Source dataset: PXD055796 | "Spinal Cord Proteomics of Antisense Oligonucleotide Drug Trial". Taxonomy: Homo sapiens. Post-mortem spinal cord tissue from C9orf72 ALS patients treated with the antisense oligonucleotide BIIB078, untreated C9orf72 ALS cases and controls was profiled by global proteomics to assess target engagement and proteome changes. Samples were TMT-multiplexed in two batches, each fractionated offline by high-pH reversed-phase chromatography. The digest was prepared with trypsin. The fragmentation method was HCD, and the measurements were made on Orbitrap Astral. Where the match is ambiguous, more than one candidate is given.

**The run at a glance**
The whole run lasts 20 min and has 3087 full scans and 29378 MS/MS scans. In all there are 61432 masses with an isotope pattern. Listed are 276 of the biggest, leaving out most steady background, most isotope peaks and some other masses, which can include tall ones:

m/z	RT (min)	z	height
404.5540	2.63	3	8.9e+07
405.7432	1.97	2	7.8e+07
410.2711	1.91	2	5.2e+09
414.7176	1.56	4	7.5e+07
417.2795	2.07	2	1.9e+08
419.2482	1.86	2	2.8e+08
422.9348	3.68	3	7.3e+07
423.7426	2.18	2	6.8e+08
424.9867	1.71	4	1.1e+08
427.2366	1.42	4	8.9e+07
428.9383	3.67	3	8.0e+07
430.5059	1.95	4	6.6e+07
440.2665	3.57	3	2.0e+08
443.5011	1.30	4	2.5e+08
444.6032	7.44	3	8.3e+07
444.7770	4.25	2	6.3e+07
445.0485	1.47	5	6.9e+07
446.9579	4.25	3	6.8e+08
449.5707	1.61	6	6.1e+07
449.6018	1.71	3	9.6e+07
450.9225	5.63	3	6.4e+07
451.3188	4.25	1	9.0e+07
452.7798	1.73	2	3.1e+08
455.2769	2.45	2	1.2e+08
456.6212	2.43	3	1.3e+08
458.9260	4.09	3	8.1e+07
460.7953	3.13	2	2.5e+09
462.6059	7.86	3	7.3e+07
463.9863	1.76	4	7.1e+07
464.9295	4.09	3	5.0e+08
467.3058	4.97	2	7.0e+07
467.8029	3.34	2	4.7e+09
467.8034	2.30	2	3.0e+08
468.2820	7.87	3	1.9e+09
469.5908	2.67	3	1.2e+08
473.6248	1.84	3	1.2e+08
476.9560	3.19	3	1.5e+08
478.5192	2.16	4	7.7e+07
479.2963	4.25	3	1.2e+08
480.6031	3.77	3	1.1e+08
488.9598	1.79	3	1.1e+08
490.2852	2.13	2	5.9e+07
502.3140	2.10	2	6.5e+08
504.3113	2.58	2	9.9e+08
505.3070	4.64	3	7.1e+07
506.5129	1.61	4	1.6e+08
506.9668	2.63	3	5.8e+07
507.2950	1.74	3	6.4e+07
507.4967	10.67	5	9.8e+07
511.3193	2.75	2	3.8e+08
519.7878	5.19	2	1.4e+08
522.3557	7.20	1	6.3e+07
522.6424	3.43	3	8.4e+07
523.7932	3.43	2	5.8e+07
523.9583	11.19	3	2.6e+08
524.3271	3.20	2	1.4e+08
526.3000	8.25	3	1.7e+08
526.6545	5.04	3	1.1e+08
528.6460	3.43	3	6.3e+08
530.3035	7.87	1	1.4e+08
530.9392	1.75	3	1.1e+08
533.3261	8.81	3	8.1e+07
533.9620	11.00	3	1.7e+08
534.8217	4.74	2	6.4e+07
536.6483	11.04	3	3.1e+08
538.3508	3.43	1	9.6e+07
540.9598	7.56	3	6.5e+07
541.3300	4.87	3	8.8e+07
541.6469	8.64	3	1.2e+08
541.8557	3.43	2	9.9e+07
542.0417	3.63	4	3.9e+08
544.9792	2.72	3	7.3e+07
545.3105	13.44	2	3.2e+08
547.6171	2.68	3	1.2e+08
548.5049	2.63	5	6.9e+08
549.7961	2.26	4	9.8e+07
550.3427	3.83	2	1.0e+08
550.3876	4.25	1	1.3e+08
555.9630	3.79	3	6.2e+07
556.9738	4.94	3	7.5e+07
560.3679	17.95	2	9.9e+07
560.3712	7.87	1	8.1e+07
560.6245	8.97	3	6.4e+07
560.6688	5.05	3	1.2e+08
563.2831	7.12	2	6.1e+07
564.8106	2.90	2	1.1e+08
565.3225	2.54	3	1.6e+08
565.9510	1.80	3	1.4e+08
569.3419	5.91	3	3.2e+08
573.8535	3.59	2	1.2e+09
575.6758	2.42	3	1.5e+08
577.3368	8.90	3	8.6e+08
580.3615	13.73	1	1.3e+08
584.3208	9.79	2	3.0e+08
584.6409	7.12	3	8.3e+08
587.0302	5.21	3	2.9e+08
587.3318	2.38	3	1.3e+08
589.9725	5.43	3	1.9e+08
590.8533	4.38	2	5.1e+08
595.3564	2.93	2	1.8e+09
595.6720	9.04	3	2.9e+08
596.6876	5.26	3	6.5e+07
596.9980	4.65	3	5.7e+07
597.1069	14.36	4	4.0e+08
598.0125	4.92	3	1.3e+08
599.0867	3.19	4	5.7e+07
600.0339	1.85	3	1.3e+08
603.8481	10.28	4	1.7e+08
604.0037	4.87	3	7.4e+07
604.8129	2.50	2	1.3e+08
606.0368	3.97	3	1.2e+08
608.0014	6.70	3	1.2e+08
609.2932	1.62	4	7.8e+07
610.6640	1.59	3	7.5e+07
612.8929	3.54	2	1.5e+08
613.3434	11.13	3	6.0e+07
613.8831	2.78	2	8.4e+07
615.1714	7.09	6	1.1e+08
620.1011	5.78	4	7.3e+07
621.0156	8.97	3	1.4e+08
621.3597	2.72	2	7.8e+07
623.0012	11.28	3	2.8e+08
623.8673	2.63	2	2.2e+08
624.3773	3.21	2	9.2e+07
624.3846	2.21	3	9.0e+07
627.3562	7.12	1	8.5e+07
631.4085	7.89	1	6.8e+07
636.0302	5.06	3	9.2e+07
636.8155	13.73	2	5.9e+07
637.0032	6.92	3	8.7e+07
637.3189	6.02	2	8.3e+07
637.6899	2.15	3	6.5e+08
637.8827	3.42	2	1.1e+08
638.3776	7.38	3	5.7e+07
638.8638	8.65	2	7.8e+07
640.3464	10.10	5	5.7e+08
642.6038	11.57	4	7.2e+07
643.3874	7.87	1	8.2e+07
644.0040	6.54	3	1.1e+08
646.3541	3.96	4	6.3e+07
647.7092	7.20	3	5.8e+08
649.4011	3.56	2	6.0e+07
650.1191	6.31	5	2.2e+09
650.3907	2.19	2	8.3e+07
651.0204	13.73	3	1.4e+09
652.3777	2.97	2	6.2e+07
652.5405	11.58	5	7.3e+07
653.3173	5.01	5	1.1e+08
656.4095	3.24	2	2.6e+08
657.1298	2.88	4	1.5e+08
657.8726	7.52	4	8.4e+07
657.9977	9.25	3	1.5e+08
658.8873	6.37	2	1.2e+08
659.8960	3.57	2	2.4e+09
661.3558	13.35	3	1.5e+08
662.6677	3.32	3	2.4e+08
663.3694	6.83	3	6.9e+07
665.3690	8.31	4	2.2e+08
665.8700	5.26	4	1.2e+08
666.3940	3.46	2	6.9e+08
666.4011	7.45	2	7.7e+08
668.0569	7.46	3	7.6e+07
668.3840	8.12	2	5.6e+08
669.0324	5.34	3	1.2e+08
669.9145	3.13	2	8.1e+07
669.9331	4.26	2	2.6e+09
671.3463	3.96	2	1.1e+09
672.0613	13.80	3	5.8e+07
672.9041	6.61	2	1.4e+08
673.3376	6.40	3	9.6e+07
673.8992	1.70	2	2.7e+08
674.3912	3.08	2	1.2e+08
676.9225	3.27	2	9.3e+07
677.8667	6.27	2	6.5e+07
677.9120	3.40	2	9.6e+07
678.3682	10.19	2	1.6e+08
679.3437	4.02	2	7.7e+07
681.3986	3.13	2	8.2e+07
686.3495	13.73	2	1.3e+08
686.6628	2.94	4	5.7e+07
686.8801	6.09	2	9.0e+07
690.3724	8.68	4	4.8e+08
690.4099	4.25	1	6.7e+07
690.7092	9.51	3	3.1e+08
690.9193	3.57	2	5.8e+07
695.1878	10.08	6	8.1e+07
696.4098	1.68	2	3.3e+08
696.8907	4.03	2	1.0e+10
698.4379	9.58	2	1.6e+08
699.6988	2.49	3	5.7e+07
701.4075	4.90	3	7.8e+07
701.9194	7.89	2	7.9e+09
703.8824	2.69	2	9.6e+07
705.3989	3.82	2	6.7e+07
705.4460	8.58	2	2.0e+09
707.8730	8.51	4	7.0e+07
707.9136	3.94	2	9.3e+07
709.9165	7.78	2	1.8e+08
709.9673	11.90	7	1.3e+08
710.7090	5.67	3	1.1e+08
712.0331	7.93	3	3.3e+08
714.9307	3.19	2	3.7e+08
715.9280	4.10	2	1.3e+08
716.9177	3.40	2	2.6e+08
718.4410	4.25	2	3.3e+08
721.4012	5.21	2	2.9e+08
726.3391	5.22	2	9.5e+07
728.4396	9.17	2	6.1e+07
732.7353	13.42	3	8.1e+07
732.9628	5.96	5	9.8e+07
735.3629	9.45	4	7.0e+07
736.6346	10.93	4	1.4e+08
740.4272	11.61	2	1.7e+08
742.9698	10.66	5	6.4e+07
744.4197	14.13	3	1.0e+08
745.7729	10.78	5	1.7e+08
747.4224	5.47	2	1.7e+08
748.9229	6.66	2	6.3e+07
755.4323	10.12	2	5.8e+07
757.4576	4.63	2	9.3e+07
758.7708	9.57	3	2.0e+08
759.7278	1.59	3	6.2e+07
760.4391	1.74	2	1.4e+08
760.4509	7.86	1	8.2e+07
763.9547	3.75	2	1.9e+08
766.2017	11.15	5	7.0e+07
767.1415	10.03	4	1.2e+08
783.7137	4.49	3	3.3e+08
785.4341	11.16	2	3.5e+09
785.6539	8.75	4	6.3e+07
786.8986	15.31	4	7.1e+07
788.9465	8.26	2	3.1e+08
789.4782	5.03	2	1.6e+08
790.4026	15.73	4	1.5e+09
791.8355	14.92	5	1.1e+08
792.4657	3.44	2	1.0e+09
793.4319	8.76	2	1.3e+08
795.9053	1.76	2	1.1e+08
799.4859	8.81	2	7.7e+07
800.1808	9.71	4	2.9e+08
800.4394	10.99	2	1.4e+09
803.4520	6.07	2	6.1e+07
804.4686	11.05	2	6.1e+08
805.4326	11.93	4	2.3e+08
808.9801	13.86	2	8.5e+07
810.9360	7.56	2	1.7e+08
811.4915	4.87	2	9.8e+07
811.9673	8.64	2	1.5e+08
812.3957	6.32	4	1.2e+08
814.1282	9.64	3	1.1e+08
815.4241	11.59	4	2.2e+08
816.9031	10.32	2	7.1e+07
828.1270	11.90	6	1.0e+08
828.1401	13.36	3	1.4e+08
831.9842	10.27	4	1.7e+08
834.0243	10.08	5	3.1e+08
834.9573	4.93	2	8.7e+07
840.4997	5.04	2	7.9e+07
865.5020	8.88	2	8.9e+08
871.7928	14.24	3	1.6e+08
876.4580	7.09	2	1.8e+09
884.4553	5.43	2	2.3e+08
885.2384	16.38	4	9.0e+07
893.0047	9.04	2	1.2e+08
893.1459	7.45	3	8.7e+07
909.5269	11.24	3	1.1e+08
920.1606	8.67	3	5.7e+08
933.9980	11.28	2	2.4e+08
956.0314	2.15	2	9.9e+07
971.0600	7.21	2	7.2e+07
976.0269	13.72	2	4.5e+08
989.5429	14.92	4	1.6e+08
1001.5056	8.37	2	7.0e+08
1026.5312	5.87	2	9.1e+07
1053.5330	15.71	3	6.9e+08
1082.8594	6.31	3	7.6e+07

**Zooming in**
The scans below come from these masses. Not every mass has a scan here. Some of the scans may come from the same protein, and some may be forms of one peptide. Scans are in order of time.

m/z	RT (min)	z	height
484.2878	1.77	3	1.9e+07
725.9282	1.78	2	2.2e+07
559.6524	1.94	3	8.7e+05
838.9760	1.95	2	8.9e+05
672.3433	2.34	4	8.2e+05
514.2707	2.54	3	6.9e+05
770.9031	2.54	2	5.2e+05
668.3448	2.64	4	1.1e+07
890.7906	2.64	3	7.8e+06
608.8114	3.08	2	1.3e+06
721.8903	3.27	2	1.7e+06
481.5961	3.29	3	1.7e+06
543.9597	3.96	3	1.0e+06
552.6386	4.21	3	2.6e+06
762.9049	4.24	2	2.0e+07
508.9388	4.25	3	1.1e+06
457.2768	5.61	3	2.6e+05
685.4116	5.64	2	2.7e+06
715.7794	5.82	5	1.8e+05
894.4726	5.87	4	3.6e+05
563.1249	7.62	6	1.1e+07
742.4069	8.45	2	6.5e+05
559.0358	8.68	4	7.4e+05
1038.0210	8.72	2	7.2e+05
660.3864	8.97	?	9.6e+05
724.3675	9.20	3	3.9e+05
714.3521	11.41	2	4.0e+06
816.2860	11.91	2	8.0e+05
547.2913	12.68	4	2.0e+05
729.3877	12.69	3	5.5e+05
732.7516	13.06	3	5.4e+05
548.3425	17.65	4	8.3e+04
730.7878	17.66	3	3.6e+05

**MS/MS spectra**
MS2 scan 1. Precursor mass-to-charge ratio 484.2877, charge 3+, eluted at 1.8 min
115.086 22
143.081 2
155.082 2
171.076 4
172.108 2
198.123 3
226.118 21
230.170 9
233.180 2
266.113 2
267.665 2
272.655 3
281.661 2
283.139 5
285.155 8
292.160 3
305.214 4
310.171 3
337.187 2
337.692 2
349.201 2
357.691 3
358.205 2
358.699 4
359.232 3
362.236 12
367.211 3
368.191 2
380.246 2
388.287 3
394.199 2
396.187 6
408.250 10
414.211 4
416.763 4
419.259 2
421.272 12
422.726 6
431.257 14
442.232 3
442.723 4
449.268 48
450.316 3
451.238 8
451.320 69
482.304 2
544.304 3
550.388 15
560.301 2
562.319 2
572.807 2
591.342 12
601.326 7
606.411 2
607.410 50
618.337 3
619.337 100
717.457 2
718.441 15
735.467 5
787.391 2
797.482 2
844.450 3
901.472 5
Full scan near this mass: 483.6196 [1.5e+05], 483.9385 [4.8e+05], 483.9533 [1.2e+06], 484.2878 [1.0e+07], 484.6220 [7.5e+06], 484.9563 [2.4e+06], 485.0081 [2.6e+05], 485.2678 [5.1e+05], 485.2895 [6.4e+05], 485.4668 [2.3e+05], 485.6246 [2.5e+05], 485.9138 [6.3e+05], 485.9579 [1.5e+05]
Peptide call: [TMTpro]-GSP[Oxidation]GPQGVK[TMTpro]
Probability correct: 90%
Protein: Collagen alpha-1(III) chain (COL3A1, P02461)
Matched peaks:
- internal P[Oxidation]G-CO, 143.081
- internal GP, 155.082
- internal P[Oxidation]G, 171.076
- internal PQ-CO, 198.123
- internal PQ, 226.118
- internal GPQ, 283.139
- internal QGV, 285.155
- cleaved tag, 305.214
- b1, 362.236
- internal P[Oxidation]GPQ, 396.187
- y5-NH3^2, 408.250
- y5^2, 416.763
- a2, 421.272
- b2-H2O, 431.257
- b2, 449.268
- y1, 451.320
- b3-H2O, 544.304
- y2, 550.388
- b3, 562.319
- a4, 591.342
- b4-H2O, 601.326
- y3, 607.410
- b4, 619.337
- y4-H2O, 717.457
- y4-NH3, 718.441
- y4, 735.467
- b6, 844.450
- b7, 901.472

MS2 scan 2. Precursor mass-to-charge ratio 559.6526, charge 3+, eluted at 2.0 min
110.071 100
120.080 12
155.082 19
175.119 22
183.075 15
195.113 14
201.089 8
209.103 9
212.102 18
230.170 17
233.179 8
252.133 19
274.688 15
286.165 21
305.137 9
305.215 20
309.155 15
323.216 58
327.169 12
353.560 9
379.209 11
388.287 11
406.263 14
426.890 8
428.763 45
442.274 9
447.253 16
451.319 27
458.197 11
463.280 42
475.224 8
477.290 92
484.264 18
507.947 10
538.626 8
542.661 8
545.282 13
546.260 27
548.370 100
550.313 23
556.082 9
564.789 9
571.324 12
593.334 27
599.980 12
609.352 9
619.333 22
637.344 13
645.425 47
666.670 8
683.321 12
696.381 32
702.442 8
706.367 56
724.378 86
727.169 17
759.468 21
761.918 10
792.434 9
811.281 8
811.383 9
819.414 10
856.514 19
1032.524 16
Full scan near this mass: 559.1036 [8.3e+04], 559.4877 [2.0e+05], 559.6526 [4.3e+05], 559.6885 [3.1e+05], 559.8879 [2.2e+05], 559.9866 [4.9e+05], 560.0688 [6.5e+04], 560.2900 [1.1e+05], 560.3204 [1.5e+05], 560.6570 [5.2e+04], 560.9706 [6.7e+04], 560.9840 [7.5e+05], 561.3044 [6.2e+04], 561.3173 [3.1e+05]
Peptide call: [TMTpro]-TGSSSPPGGPPK[TMTpro]
Probability correct: 99%
Protein: Paxillin (PXN, P49023)
Matched peaks:
- internal PG, 155.082
- internal PP, 195.113
- internal PGG, 212.102
- internal PPG, 252.133
- y2^2, 274.688
- cleaved tag, 305.215
- internal PPGG, 309.155
- y3^2, 323.216
- b1, 406.263
- y6^2, 428.763
- y1, 451.319
- b2, 463.280
- y7^2, 477.290
- y2, 548.370
- b3, 550.313
- a4, 609.352
- b4-H2O, 619.333
- b4, 637.344
- y3, 645.425
- a5, 696.381
- y4, 702.442
- b5-H2O, 706.367
- b5, 724.378
- y5, 759.468
- y6, 856.514
- b9, 1032.524

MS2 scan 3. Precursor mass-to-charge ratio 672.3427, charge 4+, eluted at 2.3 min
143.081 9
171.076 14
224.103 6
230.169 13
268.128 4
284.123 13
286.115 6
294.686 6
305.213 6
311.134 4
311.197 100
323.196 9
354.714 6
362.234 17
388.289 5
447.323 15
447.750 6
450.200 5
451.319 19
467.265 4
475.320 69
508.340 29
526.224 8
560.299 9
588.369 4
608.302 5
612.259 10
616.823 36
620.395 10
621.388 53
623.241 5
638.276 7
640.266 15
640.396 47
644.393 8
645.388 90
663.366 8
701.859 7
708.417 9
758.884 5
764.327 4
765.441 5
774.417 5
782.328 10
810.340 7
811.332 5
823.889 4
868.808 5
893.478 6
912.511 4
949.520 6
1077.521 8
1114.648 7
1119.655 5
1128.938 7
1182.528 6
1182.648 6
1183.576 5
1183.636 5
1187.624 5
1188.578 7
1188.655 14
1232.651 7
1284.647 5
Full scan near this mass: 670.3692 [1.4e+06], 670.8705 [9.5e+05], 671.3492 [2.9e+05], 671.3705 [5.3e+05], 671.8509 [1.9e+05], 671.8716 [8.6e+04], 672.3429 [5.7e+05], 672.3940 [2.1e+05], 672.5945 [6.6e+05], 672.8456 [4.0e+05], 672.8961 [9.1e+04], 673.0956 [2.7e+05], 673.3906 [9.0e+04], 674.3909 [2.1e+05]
Peptide call: [TMTpro]-GLP[Oxidation]GPP[Oxidation]GSNGNP[Oxidation]GP[Oxidation]P[Oxidation]GPSGSP[Oxidation]GK[TMTpro]
Probability correct: 65%
Protein: Collagen alpha-1(III) chain (COL3A1, P02461), if the peptide is right
Matched peaks:
- internal P[Oxidation]G-CO, 143.081
- internal P[Oxidation]G, 171.076
- internal P[Oxidation]GP, 268.128
- internal P[Oxidation]GP[Oxidation], 284.123
- internal NGN, 286.115
- cleaved tag, 305.213
- y3^2, 311.197
- y4^2, 354.714
- b1, 362.234
- a2, 447.323
- y1, 451.319
- b2, 475.320
- y2, 508.340
- internal PP[Oxidation]GSNG, 526.224
- y9^2, 560.299
- b3, 588.369
- y10^2, 616.823
- y3, 621.388
- b4, 645.388
- y12^2, 701.859
- y4, 708.417
- y13^2, 758.884
- y5, 765.441
- b7, 912.511
- y7, 949.520
- y10, 1232.651
- b11, 1284.647

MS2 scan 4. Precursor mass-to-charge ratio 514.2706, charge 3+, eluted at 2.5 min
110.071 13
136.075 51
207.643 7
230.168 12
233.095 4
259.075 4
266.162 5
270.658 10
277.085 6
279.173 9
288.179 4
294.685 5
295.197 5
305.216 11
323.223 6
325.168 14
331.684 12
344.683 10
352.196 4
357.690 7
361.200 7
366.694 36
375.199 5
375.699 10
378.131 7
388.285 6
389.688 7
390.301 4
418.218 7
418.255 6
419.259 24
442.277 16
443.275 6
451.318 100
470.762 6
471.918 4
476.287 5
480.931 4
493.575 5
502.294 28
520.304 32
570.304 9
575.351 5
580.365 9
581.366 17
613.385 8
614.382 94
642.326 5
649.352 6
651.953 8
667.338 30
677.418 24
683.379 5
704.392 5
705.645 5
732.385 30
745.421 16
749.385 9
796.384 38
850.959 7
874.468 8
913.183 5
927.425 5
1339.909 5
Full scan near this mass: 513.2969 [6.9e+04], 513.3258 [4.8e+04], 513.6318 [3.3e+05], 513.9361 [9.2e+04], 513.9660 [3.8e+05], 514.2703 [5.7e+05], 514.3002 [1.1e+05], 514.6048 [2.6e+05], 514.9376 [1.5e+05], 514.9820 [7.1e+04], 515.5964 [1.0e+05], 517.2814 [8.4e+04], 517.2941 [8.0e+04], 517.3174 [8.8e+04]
Peptide call: [TMTpro]-NTM[Oxidation]EMYK[TMTpro]
Probability correct: 99%
Protein: Catenin alpha-3 (CTNNA3, Q9UI47)
Matched peaks:
- Imm-Y, 136.075
- internal M[Oxidation]E-H2O, 259.075
- internal M[Oxidation]E, 277.085
- cleaved tag, 305.216
- internal TM[Oxidation]E, 378.131
- b1, 419.259
- y1, 451.318
- b2-H2O, 502.294
- b2, 520.304
- y2, 614.382
- b3, 667.338
- b4-CH4SO, 732.385
- y3, 745.421
- b4, 796.384
- y4, 874.468
- b5, 927.425

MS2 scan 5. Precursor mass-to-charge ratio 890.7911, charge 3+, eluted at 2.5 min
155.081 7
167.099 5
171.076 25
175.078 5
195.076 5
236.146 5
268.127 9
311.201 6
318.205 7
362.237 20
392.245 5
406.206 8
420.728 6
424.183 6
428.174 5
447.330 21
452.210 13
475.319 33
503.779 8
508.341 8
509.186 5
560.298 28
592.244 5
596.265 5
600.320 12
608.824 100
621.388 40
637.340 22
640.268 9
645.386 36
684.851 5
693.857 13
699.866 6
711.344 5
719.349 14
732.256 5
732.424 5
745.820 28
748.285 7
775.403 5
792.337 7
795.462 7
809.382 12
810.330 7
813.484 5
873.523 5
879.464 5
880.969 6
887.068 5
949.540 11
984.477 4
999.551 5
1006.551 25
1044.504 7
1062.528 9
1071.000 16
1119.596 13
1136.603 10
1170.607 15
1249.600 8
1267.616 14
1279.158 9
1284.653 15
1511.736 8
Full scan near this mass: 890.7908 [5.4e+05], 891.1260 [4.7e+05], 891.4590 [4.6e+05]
Peptide call: [TMTpro]-GLP[Oxidation]GPP[Oxidation]GSNGNP[Oxidation]GPP[Oxidation]GPSGSP[Oxidation]GK[TMTpro]
Probability correct: 70%
Protein: Collagen alpha-1(III) chain (COL3A1, P02461), if the peptide is right
Matched peaks:
- internal GP, 155.081
- internal P[Oxidation]G, 171.076
- internal P[Oxidation]GP, 268.127
- y3^2, 311.201
- b1, 362.237
- a2, 447.330
- internal PP[Oxidation]GPS, 452.210
- b2, 475.319
- y8^2, 503.779
- y2, 508.341
- y9^2, 560.298
- y10-NH3^2, 600.320
- y10^2, 608.824
- y3, 621.388
- y11^2, 637.340
- b4, 645.386
- y12-H2O^2, 684.851
- y12^2, 693.857
- y7, 949.540
- b8, 999.551
- y8, 1006.551
- y9, 1119.596
- b10, 1170.607
- b11-NH3, 1267.616
- b11, 1284.653

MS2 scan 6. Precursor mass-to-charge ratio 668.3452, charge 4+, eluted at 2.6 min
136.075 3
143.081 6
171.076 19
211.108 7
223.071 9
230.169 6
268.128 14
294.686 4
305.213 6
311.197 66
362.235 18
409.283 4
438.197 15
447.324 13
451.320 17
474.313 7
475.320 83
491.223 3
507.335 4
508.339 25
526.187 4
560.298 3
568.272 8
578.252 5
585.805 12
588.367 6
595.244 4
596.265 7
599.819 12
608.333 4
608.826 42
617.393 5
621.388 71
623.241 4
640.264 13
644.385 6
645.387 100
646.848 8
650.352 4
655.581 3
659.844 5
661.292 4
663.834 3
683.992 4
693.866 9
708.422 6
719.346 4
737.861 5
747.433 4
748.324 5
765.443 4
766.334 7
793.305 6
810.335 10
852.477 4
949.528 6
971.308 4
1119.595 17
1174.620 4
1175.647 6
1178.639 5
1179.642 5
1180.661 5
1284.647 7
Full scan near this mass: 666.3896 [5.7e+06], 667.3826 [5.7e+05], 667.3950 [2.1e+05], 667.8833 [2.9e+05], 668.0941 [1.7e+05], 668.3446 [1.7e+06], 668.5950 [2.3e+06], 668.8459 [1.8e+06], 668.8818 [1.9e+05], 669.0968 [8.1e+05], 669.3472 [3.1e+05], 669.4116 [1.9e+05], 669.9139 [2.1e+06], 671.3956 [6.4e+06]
Peptide call: [TMTpro]-GLP[Oxidation]GPP[Oxidation]GSNGNP[Oxidation]GPP[Oxidation]GPSGSP[Oxidation]GK[TMTpro]
Probability correct: 70%
Protein: Collagen alpha-1(III) chain (COL3A1, P02461), if the peptide is right
Matched peaks:
- internal P[Oxidation]G-CO, 143.081
- internal P[Oxidation]G, 171.076
- internal PP[Oxidation], 211.108
- internal P[Oxidation]GP, 268.128
- cleaved tag, 305.213
- y3^2, 311.197
- b1, 362.235
- internal P[Oxidation]GPP[Oxidation]G, 438.197
- a2, 447.324
- y1, 451.320
- b2, 475.320
- y2, 508.339
- y9^2, 560.298
- b3, 588.367
- y10-H2O^2, 599.819
- y10^2, 608.826
- a4, 617.393
- y3, 621.388
- b4, 645.387
- y12^2, 693.866
- y4, 708.422
- y5-H2O, 747.433
- y5, 765.443
- y6, 852.477
- y7, 949.528
- y9, 1119.595
- b11, 1284.647

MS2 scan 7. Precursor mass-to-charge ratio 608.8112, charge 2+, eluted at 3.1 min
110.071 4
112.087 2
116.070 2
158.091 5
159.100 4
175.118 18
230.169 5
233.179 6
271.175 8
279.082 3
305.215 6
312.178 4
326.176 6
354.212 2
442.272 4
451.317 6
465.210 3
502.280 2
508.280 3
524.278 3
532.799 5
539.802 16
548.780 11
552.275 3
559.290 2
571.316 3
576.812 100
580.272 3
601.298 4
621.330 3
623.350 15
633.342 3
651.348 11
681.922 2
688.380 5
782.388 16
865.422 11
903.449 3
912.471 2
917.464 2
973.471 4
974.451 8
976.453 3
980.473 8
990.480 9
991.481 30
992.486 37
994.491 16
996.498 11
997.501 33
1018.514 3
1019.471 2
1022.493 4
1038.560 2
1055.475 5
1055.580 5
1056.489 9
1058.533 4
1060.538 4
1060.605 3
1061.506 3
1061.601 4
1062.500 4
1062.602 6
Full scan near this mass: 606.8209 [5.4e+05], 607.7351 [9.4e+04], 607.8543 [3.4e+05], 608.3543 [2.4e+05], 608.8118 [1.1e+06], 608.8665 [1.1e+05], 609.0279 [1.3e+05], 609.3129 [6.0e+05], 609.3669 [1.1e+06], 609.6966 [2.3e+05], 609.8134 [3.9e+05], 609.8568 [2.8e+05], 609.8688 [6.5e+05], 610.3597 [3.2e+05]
Peptide call: [TMTpro]-C[Carbamidomethyl]SVMM[Oxidation]IR
Probability correct: 90%
Protein: Catenin alpha-3 (CTNNA3, Q9UI47)
Matched peaks:
- Imm-R-NH3, 112.087
- y1-NH3, 158.091
- y1, 175.118
- y2-NH3, 271.175
- cleaved tag, 305.215
- y4-CH4SO, 502.280
- a2, 524.278
- b2, 552.275
- precursor-CH4SO^2, 576.812
- a3, 623.350
- b3-H2O, 633.342
- b3, 651.348
- y6-CH4SO, 688.380
- b4, 782.388
- b5-CH4SO, 865.422

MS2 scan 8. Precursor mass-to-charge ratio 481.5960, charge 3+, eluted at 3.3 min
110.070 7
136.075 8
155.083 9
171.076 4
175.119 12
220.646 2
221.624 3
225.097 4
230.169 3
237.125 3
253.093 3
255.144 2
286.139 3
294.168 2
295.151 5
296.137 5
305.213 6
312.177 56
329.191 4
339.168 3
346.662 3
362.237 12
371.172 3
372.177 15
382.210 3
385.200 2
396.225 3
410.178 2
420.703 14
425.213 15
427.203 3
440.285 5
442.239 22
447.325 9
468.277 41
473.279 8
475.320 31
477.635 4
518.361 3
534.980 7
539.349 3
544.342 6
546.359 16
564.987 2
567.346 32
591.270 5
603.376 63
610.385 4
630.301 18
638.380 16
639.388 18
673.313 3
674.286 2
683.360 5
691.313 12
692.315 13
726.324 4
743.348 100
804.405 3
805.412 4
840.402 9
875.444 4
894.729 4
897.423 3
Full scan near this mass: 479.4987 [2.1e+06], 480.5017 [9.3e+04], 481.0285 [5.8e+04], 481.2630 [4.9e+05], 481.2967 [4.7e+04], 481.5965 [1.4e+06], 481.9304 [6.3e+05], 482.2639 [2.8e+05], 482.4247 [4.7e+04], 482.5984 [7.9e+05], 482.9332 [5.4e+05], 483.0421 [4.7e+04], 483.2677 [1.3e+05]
Peptide call: [TMTpro]-GLAGPP[Oxidation]GMP[Oxidation]GPR
Probability correct: 90%
Protein: Collagen alpha-1(III) chain (COL3A1, P02461)
Matched peaks:
- internal P[Oxidation]G, 171.076
- y1, 175.119
- y4^2, 221.624
- y2-NH3, 255.144
- cleaved tag, 305.213
- y3, 329.191
- internal AGPP[Oxidation], 339.168
- b1, 362.237
- y7^2, 372.177
- y8^2, 420.703
- y4-NH3, 425.213
- y4, 442.239
- a2, 447.325
- b2, 475.320
- a3, 518.361
- b3, 546.359
- b4, 603.376
- y6, 630.301
- y7-NH3, 726.324
- y7, 743.348
- y8, 840.402
- y9, 897.423

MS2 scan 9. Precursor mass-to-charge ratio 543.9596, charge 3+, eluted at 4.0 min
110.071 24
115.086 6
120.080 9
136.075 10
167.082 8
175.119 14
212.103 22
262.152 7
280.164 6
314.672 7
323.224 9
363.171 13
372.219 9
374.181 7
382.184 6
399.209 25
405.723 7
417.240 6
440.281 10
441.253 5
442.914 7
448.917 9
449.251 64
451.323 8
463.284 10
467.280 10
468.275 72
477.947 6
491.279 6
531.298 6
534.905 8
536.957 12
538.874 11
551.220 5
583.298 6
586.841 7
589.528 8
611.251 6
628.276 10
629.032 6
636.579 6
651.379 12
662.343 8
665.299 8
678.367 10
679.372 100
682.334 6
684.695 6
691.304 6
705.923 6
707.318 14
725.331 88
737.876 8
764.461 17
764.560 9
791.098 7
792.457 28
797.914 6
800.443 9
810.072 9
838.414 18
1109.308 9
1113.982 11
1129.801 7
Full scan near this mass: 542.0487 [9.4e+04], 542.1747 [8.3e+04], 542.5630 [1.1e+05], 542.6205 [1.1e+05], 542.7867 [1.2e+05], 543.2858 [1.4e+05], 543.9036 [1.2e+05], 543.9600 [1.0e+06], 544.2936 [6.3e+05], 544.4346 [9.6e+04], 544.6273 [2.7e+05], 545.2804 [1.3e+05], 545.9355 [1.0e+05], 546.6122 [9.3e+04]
Peptide call: [TMTpro]-YPNILPNDHSR
Probability correct: 99%
Protein: Receptor-type tyrosine-protein phosphatase epsilon (PTPRE, P23469)
Matched peaks:
- Imm-H, 110.071
- Imm-Y, 136.075
- y1, 175.119
- internal PN, 212.103
- y2, 262.152
- y6^2, 363.171
- y3-NH3, 382.184
- y3, 399.209
- a1, 440.281
- b1, 468.275
- internal PNDHS, 551.220
- y5-NH3, 611.251
- y5, 628.276
- a3, 651.379
- b3-NH3, 662.343
- b3, 679.372
- y6-H2O, 707.318
- y6, 725.331
- a4, 764.461
- b4, 792.457
- y7, 838.414

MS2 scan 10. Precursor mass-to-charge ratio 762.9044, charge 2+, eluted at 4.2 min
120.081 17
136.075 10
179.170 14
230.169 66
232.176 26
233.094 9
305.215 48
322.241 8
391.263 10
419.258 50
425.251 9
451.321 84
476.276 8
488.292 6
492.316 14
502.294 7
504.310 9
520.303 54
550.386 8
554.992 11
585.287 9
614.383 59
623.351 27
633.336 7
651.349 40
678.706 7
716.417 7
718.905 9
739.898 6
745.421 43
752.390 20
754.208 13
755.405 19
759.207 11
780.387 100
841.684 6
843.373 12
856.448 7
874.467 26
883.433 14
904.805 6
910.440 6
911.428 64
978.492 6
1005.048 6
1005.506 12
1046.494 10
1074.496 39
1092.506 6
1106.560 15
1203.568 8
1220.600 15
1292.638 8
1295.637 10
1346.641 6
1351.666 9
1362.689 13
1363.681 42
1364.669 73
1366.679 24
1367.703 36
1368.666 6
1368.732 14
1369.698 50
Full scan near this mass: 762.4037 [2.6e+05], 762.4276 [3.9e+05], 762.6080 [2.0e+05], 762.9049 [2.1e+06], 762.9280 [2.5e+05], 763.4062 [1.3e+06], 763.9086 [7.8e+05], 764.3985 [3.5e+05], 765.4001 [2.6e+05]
Compared with scan 4, this peptide measures about 16.00 Da lighter. Recurring here: that scan's b1, b2, y1, y2, y3 and y4. Shifted by that mass: that scan's b3 to 651.349, b4 to 780.387, b5 to 911.428.
Peptide call: [TMTpro]-NTMEMYK[TMTpro]
Probability correct: 99%
Protein: Catenin alpha-3 (CTNNA3, Q9UI47)
Matched peaks:
- Imm-Y, 136.075
- internal TM, 233.094
- cleaved tag, 305.215
- a1, 391.263
- b1, 419.258
- y1, 451.321
- a2, 492.316
- b2-H2O, 502.294
- b2, 520.303
- y2, 614.383
- a3, 623.351
- b3-H2O, 633.336
- b3, 651.349
- y3, 745.421
- a4, 752.390
- b4, 780.387
- y4-H2O, 856.448
- y4, 874.467
- a5, 883.433
- b5, 911.428
- y5, 1005.506
- a6, 1046.494
- b6, 1074.496
- y6, 1106.560

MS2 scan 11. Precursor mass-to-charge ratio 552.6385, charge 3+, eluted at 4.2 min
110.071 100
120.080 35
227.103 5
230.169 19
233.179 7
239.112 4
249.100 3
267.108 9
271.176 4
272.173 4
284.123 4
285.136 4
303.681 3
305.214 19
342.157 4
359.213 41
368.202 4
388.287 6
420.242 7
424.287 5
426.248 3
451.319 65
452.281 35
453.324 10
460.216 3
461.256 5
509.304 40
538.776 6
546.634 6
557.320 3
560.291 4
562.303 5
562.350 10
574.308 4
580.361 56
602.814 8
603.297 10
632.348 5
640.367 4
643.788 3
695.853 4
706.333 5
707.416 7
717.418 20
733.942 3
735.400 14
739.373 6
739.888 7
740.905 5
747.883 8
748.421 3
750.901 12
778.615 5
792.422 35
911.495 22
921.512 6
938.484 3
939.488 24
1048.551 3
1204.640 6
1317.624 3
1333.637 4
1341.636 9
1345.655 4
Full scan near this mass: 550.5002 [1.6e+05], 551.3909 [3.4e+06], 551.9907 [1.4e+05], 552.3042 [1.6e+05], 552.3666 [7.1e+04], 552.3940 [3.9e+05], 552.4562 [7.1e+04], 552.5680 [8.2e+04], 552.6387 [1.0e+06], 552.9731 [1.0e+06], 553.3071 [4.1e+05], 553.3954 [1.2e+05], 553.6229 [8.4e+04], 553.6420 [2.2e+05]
Peptide call: [TMTpro]-FGPEGFHEK[TMTpro]
Probability correct: 99%
Protein: Paxillin (PXN, P49023)
Matched peaks:
- Imm-H, 110.071
- Imm-F, 120.080
- internal PE, 227.103
- internal HE-CO, 239.112
- internal HE-H2O, 249.100
- internal HE, 267.108
- internal GPE, 284.123
- internal FH, 285.136
- cleaved tag, 305.214
- internal GFH, 342.157
- y3^2, 359.213
- a1, 424.287
- y1, 451.319
- b1, 452.281
- y5^2, 461.256
- b2, 509.304
- b7^2, 538.776
- precursor-H2O^3, 546.634
- y2-H2O, 562.350
- y7^2, 574.308
- y2, 580.361
- y8^2, 602.814
- b8^2, 603.297
- y3, 717.418
- b4, 735.400
- b5, 792.422
- a6, 911.495
- y5, 921.512
- b6, 939.488
- y8, 1204.640

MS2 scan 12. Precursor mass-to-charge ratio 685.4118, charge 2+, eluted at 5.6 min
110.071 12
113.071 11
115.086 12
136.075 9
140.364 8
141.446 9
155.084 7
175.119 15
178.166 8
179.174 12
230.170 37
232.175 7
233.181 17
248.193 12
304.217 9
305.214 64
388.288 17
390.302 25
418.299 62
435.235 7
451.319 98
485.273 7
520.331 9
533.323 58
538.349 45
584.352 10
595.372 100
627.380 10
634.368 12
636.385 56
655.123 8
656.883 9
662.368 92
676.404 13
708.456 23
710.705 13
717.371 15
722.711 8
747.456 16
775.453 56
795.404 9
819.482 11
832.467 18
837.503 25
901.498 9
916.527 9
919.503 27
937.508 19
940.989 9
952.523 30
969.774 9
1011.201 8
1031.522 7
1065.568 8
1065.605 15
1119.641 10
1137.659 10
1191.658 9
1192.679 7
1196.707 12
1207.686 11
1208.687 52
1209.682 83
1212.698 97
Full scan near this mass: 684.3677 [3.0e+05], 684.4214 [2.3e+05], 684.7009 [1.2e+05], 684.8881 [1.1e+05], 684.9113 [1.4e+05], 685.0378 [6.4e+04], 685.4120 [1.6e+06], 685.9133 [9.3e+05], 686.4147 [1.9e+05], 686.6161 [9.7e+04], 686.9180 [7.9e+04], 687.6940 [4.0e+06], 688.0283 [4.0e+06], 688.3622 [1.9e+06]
Peptide call: [TMTpro]-LDELGSK[TMTpro]
Probability correct: 99%
Protein: Claudin-11 (CLDN11, O75508)
Matched peaks:
- cleaved tag, 305.214
- a1, 390.302
- b1, 418.299
- y1, 451.319
- y2-H2O, 520.331
- b2, 533.323
- y2, 538.349
- y3, 595.372
- a3, 634.368
- b3, 662.368
- precursor-H2O^2, 676.404
- y4, 708.456
- a4, 747.456
- b4, 775.453
- y5-H2O, 819.482
- b5, 832.467
- y5, 837.503
- b6-H2O, 901.498
- b6, 919.503
- y6, 952.523

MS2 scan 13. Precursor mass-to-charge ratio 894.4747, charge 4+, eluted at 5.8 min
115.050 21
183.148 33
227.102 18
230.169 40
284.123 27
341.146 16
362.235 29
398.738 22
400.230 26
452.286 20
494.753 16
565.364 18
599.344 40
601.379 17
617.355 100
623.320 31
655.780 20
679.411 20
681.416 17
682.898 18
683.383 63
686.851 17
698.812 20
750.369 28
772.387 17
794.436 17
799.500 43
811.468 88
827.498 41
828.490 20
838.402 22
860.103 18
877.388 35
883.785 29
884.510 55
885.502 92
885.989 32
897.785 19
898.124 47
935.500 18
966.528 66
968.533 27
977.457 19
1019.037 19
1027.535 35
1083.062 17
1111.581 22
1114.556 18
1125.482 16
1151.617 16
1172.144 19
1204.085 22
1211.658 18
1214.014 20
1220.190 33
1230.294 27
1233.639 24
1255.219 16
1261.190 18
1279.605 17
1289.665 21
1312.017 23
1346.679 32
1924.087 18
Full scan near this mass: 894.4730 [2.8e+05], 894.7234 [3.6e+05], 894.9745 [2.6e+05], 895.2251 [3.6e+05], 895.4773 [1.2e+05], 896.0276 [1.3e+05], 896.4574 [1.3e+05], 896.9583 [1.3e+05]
Peptide call: [TMTpro]-GPTGPIGP[Oxidation]P[Oxidation]GPAGQP[Oxidation]GDK[TMTpro]GEGGAP[Oxidation]GLP[Oxidation]GIAGPR
Probability correct: 25%
Other candidates: [TMTpro]-GPTGPIGPP[Oxidation]GP[Oxidation]AGQP[Oxidation]GDK[TMTpro]GEGGAP[Oxidation]GLP[Oxidation]GIAGPR 10%
Protein: Collagen alpha-1(III) chain (COL3A1, P02461), if the peptide is right
Matched peaks under the best match:
- internal GP[Oxidation]P[Oxidation], 284.123
- internal GP[Oxidation]P[Oxidation]G, 341.146
- b1, 362.235
- y8^2, 398.738
- y4, 400.230
- b4-H2O, 599.344
- b4, 617.355
- y7, 683.383
- a6, 799.500
- b6, 827.498
- y25^3, 860.103
- b7, 884.510
- y16^2, 885.502
- y26^3, 897.785
- y26^3+i, 898.124
- y10, 966.528
- y19-H2O^2, 1019.037
- y20-H2O^2, 1083.062
- y21-H2O^2, 1111.581
- y13, 1151.617
- y25^2, 1289.665

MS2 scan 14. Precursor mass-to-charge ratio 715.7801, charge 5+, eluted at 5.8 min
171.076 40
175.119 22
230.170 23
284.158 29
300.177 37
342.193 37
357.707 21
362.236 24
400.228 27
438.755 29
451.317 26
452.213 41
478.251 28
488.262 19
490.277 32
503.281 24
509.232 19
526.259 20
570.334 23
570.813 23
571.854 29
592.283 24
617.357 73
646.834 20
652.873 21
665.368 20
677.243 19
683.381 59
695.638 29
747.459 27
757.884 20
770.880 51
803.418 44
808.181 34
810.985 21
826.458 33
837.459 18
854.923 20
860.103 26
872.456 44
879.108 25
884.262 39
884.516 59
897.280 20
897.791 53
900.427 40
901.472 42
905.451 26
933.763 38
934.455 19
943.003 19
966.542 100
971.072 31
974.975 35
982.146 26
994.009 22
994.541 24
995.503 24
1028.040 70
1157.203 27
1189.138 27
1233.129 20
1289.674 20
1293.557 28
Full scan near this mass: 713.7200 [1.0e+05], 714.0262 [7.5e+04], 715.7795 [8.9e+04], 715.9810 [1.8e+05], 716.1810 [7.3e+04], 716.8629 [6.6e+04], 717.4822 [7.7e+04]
Peptide call: [TMTpro]-GPTGPIGP[Oxidation]P[Oxidation]GPAGQP[Oxidation]GDK[TMTpro]GEGGAP[Oxidation]GLP[Oxidation]GIAGPR
Probability correct: 25%
Other candidates: [TMTpro]-GPTGPIGPP[Oxidation]GP[Oxidation]AGQP[Oxidation]GDK[TMTpro]GEGGAP[Oxidation]GLP[Oxidation]GIAGPR 15%
Protein: Collagen alpha-1(III) chain (COL3A1, P02461), if the peptide is right
Matched peaks under the best match:
- y1, 175.119
- internal IGP[Oxidation], 284.158
- y7^2, 342.193
- b1, 362.236
- y4, 400.228
- internal P[Oxidation]P[Oxidation]GPA, 452.213
- internal P[Oxidation]P[Oxidation]GPAG, 509.232
- y6, 570.334
- b4, 617.357
- y7, 683.381
- y23^3, 803.418
- y25^3, 860.103
- b7, 884.516
- y26^3, 897.791
- y17^2, 943.003
- y10, 966.542
- y19^2, 1028.040
- y24^2, 1233.129
- y25^2, 1289.674

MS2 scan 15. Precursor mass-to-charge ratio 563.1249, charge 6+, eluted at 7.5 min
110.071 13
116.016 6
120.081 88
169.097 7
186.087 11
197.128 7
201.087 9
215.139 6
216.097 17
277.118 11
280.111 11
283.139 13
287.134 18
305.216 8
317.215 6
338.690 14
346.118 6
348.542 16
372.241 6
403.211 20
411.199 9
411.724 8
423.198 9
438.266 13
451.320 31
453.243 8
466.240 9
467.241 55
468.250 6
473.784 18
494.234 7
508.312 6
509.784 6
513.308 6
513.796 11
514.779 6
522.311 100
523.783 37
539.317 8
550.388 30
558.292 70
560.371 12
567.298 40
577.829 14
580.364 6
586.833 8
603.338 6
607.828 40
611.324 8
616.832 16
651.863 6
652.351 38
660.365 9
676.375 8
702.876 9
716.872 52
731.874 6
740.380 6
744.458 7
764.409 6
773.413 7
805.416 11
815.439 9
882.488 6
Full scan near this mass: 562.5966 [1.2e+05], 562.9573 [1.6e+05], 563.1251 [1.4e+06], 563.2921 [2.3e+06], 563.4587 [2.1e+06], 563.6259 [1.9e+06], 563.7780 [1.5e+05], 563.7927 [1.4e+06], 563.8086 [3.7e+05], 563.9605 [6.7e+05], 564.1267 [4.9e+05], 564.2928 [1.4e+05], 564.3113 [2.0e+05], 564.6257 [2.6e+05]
Peptide call: [TMTpro]-AYHEQLTVAEITNAC[Carbamidomethyl]FEPANQMVK[TMTpro] selected as M+1
Probability correct: 60%
Other candidates: [TMTpro]-AYHEQLTVAEITNAC[Carbamidomethyl]FEPAN[Deamidated]QMVK[TMTpro] 5%; [TMTpro]-AYHEQLTVAEITN[Deamidated]AC[Carbamidomethyl]FEPANQMVK[TMTpro] 5%
Protein: Tubulin alpha-1C chain (TUBA1C, Q9BQE3), if the peptide is right
Matched peaks under the best match:
- Imm-H, 110.071
- Imm-F, 120.081
- internal PAN, 283.139
- internal TNA, 287.134
- cleaved tag, 305.216
- b3^2, 338.690
- internal NAC[Carbamidomethyl], 346.118
- b4^2, 403.211
- internal PANQ, 411.199
- y1, 451.320
- b5^2, 467.241
- b6-H2O^2, 514.779
- b6^2, 523.783
- b2, 539.317
- y2, 550.388
- b3, 676.375
- b4, 805.416

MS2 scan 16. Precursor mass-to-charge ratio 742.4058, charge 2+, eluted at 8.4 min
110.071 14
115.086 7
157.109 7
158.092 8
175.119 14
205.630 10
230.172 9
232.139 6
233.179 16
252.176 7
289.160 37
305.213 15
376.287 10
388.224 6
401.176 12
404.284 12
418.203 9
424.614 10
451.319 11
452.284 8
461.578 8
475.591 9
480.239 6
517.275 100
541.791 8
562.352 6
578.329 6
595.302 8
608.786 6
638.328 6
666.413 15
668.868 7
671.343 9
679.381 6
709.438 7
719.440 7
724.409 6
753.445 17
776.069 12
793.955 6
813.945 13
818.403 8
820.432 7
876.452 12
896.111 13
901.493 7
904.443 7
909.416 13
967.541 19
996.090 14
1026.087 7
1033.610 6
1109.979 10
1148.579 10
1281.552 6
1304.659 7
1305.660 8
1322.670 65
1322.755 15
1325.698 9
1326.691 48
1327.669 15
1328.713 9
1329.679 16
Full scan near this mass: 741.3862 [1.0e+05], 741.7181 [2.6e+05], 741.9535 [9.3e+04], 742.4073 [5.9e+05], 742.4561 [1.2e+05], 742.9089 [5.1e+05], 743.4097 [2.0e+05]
Peptide call: [TMTpro]-FTLSVDVEGGR
Probability correct: 99%
Protein: Phosphatidylinositol 3,4,5-trisphosphate 5-phosphatase 2 (INPPL1, O15357)
Matched peaks:
- y1-H2O, 157.109
- y1-NH3, 158.092
- y1, 175.119
- y2, 232.139
- y3, 289.160
- cleaved tag, 305.213
- y4-NH3, 401.176
- y4, 418.203
- b1, 452.284
- y5, 517.275
- b3, 666.413
- b4, 753.445
- y8, 818.403
- b6, 967.541

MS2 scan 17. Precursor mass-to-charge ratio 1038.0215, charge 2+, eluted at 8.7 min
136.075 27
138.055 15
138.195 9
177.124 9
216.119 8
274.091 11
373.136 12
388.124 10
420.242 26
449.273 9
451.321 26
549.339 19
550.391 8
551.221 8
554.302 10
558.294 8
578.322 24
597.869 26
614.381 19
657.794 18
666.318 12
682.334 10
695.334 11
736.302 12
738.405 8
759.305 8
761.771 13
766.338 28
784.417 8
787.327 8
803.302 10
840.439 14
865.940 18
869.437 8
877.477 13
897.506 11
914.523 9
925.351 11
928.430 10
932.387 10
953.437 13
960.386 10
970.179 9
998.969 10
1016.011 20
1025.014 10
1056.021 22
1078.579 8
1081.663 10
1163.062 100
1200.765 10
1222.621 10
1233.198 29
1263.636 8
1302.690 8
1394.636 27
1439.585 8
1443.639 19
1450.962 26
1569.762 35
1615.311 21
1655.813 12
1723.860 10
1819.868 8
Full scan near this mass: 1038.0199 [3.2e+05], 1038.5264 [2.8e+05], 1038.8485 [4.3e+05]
Peptide call: [TMTpro]-DGTSFGEYGGWYK[TMTpro]
Probability correct: 99%
Protein: Kinesin light chain 1 (KLC1, Q07866)
Matched peaks:
- Imm-Y, 136.075
- b1, 420.242
- a2, 449.273
- y1, 451.321
- y2, 614.381
- b6, 869.437
- y5, 914.523
- y8, 1263.636
- b11-H2O, 1443.639
- y12, 1655.813

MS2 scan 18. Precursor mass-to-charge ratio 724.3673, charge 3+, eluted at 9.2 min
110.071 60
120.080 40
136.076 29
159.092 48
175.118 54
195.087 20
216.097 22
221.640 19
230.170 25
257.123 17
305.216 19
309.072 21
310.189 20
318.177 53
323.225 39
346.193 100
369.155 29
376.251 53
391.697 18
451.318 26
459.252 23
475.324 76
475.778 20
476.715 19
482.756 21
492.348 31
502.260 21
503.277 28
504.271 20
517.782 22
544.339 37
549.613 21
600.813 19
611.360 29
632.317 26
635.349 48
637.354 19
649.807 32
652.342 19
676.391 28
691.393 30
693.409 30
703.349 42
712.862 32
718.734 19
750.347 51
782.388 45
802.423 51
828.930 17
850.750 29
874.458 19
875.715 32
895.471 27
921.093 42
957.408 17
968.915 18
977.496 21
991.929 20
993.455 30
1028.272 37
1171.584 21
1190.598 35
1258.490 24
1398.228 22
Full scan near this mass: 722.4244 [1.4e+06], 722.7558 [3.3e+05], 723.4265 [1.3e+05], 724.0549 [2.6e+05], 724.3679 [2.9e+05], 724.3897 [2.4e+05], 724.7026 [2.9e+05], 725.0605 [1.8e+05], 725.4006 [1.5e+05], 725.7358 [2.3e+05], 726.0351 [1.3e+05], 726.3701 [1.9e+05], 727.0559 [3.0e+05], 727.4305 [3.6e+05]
Peptide call: [TMTpro]-AVC[Carbamidomethyl]M[Oxidation]LSNTTAVAEAWAR
Probability correct: 99%
Protein: Tubulin alpha-1C chain (TUBA1C, Q9BQE3)
Matched peaks:
- Imm-W, 159.092
- y1, 175.118
- cleaved tag, 305.216
- b1, 376.251
- b2, 475.324
- y4, 503.277
- y5, 632.317
- b3, 635.349
- y6, 703.349
- b4, 782.388
- y7, 802.423
- b5, 895.471
- y11-H2O, 1171.584

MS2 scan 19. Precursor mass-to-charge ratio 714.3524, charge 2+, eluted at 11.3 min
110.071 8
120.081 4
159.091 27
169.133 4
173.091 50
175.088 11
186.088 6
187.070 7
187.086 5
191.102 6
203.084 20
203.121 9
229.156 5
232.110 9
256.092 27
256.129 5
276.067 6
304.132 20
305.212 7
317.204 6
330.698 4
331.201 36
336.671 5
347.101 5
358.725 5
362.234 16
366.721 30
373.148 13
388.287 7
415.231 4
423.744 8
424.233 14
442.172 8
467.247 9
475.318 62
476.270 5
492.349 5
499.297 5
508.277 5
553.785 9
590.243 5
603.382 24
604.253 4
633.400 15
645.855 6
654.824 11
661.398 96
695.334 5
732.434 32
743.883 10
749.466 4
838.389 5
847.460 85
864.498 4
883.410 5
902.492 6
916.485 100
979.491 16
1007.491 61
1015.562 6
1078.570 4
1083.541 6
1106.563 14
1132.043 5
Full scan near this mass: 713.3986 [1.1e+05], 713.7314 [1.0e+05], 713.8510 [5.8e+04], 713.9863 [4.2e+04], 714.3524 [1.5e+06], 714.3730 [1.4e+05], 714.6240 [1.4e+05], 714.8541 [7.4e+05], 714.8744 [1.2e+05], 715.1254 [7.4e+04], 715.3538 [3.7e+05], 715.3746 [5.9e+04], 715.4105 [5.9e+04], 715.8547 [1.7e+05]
Peptide call: [TMTpro]-GLWADC[Carbamidomethyl]VMAT
Probability correct: 99%
Protein: Claudin-11 (CLDN11, O75508)
Matched peaks:
- Imm-W, 159.091
- y2-H2O, 173.091
- internal MA-CO, 175.088
- internal AD, 187.070
- y2, 191.102
- internal MA, 203.084
- y3-H2O, 304.132
- cleaved tag, 305.212
- internal ADC[Carbamidomethyl], 347.101
- b1, 362.234
- internal WAD, 373.148
- b2, 475.318
- a3, 633.400
- b3, 661.398
- b4, 732.434
- b5, 847.460
- a6, 979.491
- b6, 1007.491
- a7, 1078.570
- b7, 1106.563

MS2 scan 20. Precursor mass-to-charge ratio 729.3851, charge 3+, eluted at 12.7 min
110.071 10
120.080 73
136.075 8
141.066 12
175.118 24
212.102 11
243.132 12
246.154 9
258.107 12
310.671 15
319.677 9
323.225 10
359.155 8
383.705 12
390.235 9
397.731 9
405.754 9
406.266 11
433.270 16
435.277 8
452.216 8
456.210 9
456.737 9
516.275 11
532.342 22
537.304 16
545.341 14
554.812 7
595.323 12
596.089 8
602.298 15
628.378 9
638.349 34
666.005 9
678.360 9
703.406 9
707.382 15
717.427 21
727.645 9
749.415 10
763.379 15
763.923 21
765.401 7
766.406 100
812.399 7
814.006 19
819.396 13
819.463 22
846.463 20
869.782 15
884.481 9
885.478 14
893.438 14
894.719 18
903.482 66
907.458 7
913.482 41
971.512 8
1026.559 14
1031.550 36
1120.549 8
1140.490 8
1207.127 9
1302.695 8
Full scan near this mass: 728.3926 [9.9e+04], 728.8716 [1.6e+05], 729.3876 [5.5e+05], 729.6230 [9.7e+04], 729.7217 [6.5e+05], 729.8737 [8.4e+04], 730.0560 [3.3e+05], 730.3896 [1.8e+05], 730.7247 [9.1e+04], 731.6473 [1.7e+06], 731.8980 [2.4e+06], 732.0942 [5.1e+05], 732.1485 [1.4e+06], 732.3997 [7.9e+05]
Peptide call: [TMTpro]-TMTQFLEQGEATLSVAR
Probability correct: 99%
Protein: Oxaloacetate tautomerase FAHD2A, mitochondrial (FAHD2A, Q96GK7) (or a close relative)
Matched peaks:
- Imm-F, 120.080
- y1, 175.118
- internal LE, 243.132
- y2, 246.154
- internal EQ, 258.107
- internal GEAT, 359.155
- b1, 406.266
- y10^2, 516.275
- b2, 537.304
- y5, 545.341
- y6-H2O, 628.378
- b3, 638.349
- y7, 717.427
- b4, 766.406
- y8, 846.463
- y9-H2O, 885.478
- y9, 903.482
- b5, 913.482
- b6, 1026.559
- y10, 1031.550

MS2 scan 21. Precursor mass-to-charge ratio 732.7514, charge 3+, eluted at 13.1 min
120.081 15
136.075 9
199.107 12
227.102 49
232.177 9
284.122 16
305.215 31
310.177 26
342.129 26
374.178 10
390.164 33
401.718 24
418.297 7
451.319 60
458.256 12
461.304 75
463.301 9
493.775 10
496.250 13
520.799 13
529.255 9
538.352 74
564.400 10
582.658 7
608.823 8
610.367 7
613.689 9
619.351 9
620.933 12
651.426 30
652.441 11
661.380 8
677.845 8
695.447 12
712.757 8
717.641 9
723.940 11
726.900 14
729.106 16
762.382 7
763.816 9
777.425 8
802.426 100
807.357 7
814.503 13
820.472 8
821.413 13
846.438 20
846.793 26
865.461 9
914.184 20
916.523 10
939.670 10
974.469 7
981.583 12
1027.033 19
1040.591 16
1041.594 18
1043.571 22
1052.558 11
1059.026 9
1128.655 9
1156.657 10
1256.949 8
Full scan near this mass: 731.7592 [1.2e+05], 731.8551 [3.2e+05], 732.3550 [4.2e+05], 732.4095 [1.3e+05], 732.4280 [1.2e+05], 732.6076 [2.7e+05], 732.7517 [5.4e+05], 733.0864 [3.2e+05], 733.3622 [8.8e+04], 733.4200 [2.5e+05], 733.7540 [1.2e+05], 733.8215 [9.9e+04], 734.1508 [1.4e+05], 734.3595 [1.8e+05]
Peptide call: [TMTpro]-GVPEDLAGLPEYLSK[TMTpro]
Probability correct: 99%
Protein: Transient receptor potential cation channel subfamily V member 2 (TRPV2, Q9Y5S1)
Matched peaks:
- Imm-Y, 136.075
- cleaved tag, 305.215
- internal PED, 342.129
- internal PEY, 390.164
- y1, 451.319
- b2, 461.304
- y6^2, 520.799
- y2, 538.352
- y3, 651.426
- b5, 802.426
- y4, 814.503
- y6, 1040.591
- y6+i, 1041.594
- b8, 1043.571
- a9, 1128.655
- b9, 1156.657

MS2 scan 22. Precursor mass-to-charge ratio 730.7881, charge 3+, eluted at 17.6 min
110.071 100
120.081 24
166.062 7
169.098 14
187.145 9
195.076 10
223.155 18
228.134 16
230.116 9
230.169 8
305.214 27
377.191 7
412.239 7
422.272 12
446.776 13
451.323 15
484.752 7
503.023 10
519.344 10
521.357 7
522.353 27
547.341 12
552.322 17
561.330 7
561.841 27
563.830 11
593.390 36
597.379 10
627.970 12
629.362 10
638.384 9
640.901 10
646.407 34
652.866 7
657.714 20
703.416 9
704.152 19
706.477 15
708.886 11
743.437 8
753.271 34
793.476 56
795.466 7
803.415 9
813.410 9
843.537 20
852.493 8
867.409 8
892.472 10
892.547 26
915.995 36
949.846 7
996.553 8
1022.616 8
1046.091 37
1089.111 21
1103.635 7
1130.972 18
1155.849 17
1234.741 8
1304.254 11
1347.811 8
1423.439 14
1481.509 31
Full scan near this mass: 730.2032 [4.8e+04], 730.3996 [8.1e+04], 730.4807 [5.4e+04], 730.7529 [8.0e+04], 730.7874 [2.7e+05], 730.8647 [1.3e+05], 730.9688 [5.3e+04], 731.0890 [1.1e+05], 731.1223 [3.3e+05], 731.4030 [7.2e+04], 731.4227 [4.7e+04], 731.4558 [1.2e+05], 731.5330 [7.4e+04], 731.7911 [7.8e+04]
Peptide call: [TMTpro]-IEVFVQTLLHLAAK[TMTpro]
Probability correct: 99%
Protein: Nuclear cap-binding protein subunit 1 (NCBP1, Q09161)
Matched peaks:
- Imm-H, 110.071
- Imm-F, 120.081
- cleaved tag, 305.214
- y5^2, 422.272
- y1, 451.323
- a2, 519.344
- y2, 522.353
- b2, 547.341
- y3, 593.390
- y9-H2O^2, 640.901
- b3, 646.407
- y4, 706.477
- b4, 793.476
- y5, 843.537
- b5, 892.547
- b7-H2O, 1103.635
- b8, 1234.741
- b9, 1347.811

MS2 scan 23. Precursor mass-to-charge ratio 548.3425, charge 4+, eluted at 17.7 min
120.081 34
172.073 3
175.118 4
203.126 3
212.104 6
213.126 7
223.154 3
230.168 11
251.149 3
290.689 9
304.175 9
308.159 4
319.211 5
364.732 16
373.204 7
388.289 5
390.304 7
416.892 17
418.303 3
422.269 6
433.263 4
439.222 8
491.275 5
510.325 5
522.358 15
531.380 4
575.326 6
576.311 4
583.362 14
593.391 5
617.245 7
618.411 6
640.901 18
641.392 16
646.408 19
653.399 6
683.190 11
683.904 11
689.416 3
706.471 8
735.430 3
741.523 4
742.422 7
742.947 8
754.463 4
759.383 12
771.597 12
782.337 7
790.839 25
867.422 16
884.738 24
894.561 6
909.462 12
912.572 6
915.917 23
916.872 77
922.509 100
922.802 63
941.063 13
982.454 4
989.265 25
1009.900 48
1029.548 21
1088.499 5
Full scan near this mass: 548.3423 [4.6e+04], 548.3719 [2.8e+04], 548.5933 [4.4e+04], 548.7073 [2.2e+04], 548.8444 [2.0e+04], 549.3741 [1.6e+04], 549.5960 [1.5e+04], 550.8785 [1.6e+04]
Same neutral mass as scan 22, in a different charge state and at about the same time. Recurring here: that scan's b3, y2, y3, y4 and y5^2.
Peptide call: [TMTpro]-IEVFVQTLLHLAAK[TMTpro]
Probability correct: 90%
Protein: Nuclear cap-binding protein subunit 1 (NCBP1, Q09161)
Matched peaks:
- Imm-F, 120.081
- a1, 390.304
- b1, 418.303
- y5^2, 422.269
- y2, 522.358
- y3, 593.391
- a3, 618.411
- y9-H2O^2, 640.901
- y9-NH3^2, 641.392
- b3, 646.408
- y4, 706.471
- b10^2, 742.947

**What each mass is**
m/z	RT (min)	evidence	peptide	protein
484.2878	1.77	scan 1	[TMTpro]-GSP[Oxidation]GPQGVK[TMTpro]	COL3A1
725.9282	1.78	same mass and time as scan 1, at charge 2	[TMTpro]-GSP[Oxidation]GPQGVK[TMTpro]	COL3A1
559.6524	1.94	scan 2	[TMTpro]-TGSSSPPGGPPK[TMTpro]	PXN
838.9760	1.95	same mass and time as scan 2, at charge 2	[TMTpro]-TGSSSPPGGPPK[TMTpro]	PXN
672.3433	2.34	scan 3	[TMTpro]-GLP[Oxidation]GPP[Oxidation]GSNGNP[Oxidation]GP[Oxidation]P[Oxidation]GPSGSP[Oxidation]GK[TMTpro] (uncertain)	COL3A1, if the peptide is right
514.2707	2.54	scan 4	[TMTpro]-NTM[Oxidation]EMYK[TMTpro]	CTNNA3
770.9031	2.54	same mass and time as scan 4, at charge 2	[TMTpro]-NTM[Oxidation]EMYK[TMTpro]	CTNNA3
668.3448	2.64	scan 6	[TMTpro]-GLP[Oxidation]GPP[Oxidation]GSNGNP[Oxidation]GPP[Oxidation]GPSGSP[Oxidation]GK[TMTpro] (uncertain)	COL3A1, if the peptide is right
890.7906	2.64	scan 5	[TMTpro]-GLP[Oxidation]GPP[Oxidation]GSNGNP[Oxidation]GPP[Oxidation]GPSGSP[Oxidation]GK[TMTpro] (uncertain)	COL3A1, if the peptide is right
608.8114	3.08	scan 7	[TMTpro]-C[Carbamidomethyl]SVMM[Oxidation]IR	CTNNA3
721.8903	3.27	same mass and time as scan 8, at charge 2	[TMTpro]-GLAGPP[Oxidation]GMP[Oxidation]GPR	COL3A1
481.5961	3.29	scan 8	[TMTpro]-GLAGPP[Oxidation]GMP[Oxidation]GPR	COL3A1
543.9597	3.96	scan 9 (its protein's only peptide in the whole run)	[TMTpro]-YPNILPNDHSR	PTPRE (rests on one peptide)
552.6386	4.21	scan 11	[TMTpro]-FGPEGFHEK[TMTpro]	PXN
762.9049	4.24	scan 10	[TMTpro]-NTMEMYK[TMTpro]	CTNNA3
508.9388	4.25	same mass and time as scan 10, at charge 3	[TMTpro]-NTMEMYK[TMTpro]	CTNNA3
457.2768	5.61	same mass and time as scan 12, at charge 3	[TMTpro]-LDELGSK[TMTpro]	CLDN11
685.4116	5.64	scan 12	[TMTpro]-LDELGSK[TMTpro]	CLDN11
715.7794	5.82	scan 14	[TMTpro]-GPTGPIGP[Oxidation]P[Oxidation]GPAGQP[Oxidation]GDK[TMTpro]GEGGAP[Oxidation]GLP[Oxidation]GIAGPR (only a guess)	COL3A1, if the peptide is right
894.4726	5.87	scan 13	[TMTpro]-GPTGPIGP[Oxidation]P[Oxidation]GPAGQP[Oxidation]GDK[TMTpro]GEGGAP[Oxidation]GLP[Oxidation]GIAGPR (only a guess)	COL3A1, if the peptide is right
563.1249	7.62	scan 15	[TMTpro]-AYHEQLTVAEITNAC[Carbamidomethyl]FEPANQMVK[TMTpro] selected as M+1 (uncertain)	TUBA1C, if the peptide is right
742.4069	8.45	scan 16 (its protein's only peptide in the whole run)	[TMTpro]-FTLSVDVEGGR	INPPL1 (rests on one peptide)
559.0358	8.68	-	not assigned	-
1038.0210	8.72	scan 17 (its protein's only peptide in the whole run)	[TMTpro]-DGTSFGEYGGWYK[TMTpro]	KLC1 (rests on one peptide)
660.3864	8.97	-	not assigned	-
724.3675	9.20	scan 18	[TMTpro]-AVC[Carbamidomethyl]M[Oxidation]LSNTTAVAEAWAR	TUBA1C
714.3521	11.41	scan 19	[TMTpro]-GLWADC[Carbamidomethyl]VMAT	CLDN11
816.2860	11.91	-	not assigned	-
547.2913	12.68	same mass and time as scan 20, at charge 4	[TMTpro]-TMTQFLEQGEATLSVAR	FAHD2A (or a close relative)
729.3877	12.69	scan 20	[TMTpro]-TMTQFLEQGEATLSVAR	FAHD2A (or a close relative)
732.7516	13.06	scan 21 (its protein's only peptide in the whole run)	[TMTpro]-GVPEDLAGLPEYLSK[TMTpro]	TRPV2 (rests on one peptide)
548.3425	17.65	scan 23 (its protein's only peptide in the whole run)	[TMTpro]-IEVFVQTLLHLAAK[TMTpro]	NCBP1 (rests on one peptide)
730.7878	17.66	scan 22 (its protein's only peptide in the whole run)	[TMTpro]-IEVFVQTLLHLAAK[TMTpro]	NCBP1 (rests on one peptide)

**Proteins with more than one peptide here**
- Scans 1 and 8: 2 peptides of Collagen alpha-1(III) chain (COL3A1, P02461). These scans cover residues 957-977 of its 1466 residues. Scans 3, 5, 6, 13 and 14 may belong here too.
- Scans 2 and 11: 2 peptides of Paxillin (PXN, P49023). These scans cover residues 318-329 and 450-458 of its 591 residues.
- Scans 4, 7 and 10: 2 peptides of Catenin alpha-3 (CTNNA3, Q9UI47). These scans cover residues 477-483 and 622-628 of its 895 residues.
- Scans 12 and 19: 2 peptides of Claudin-11 (CLDN11, O75508). These scans cover residues 44-60 of its 207 residues.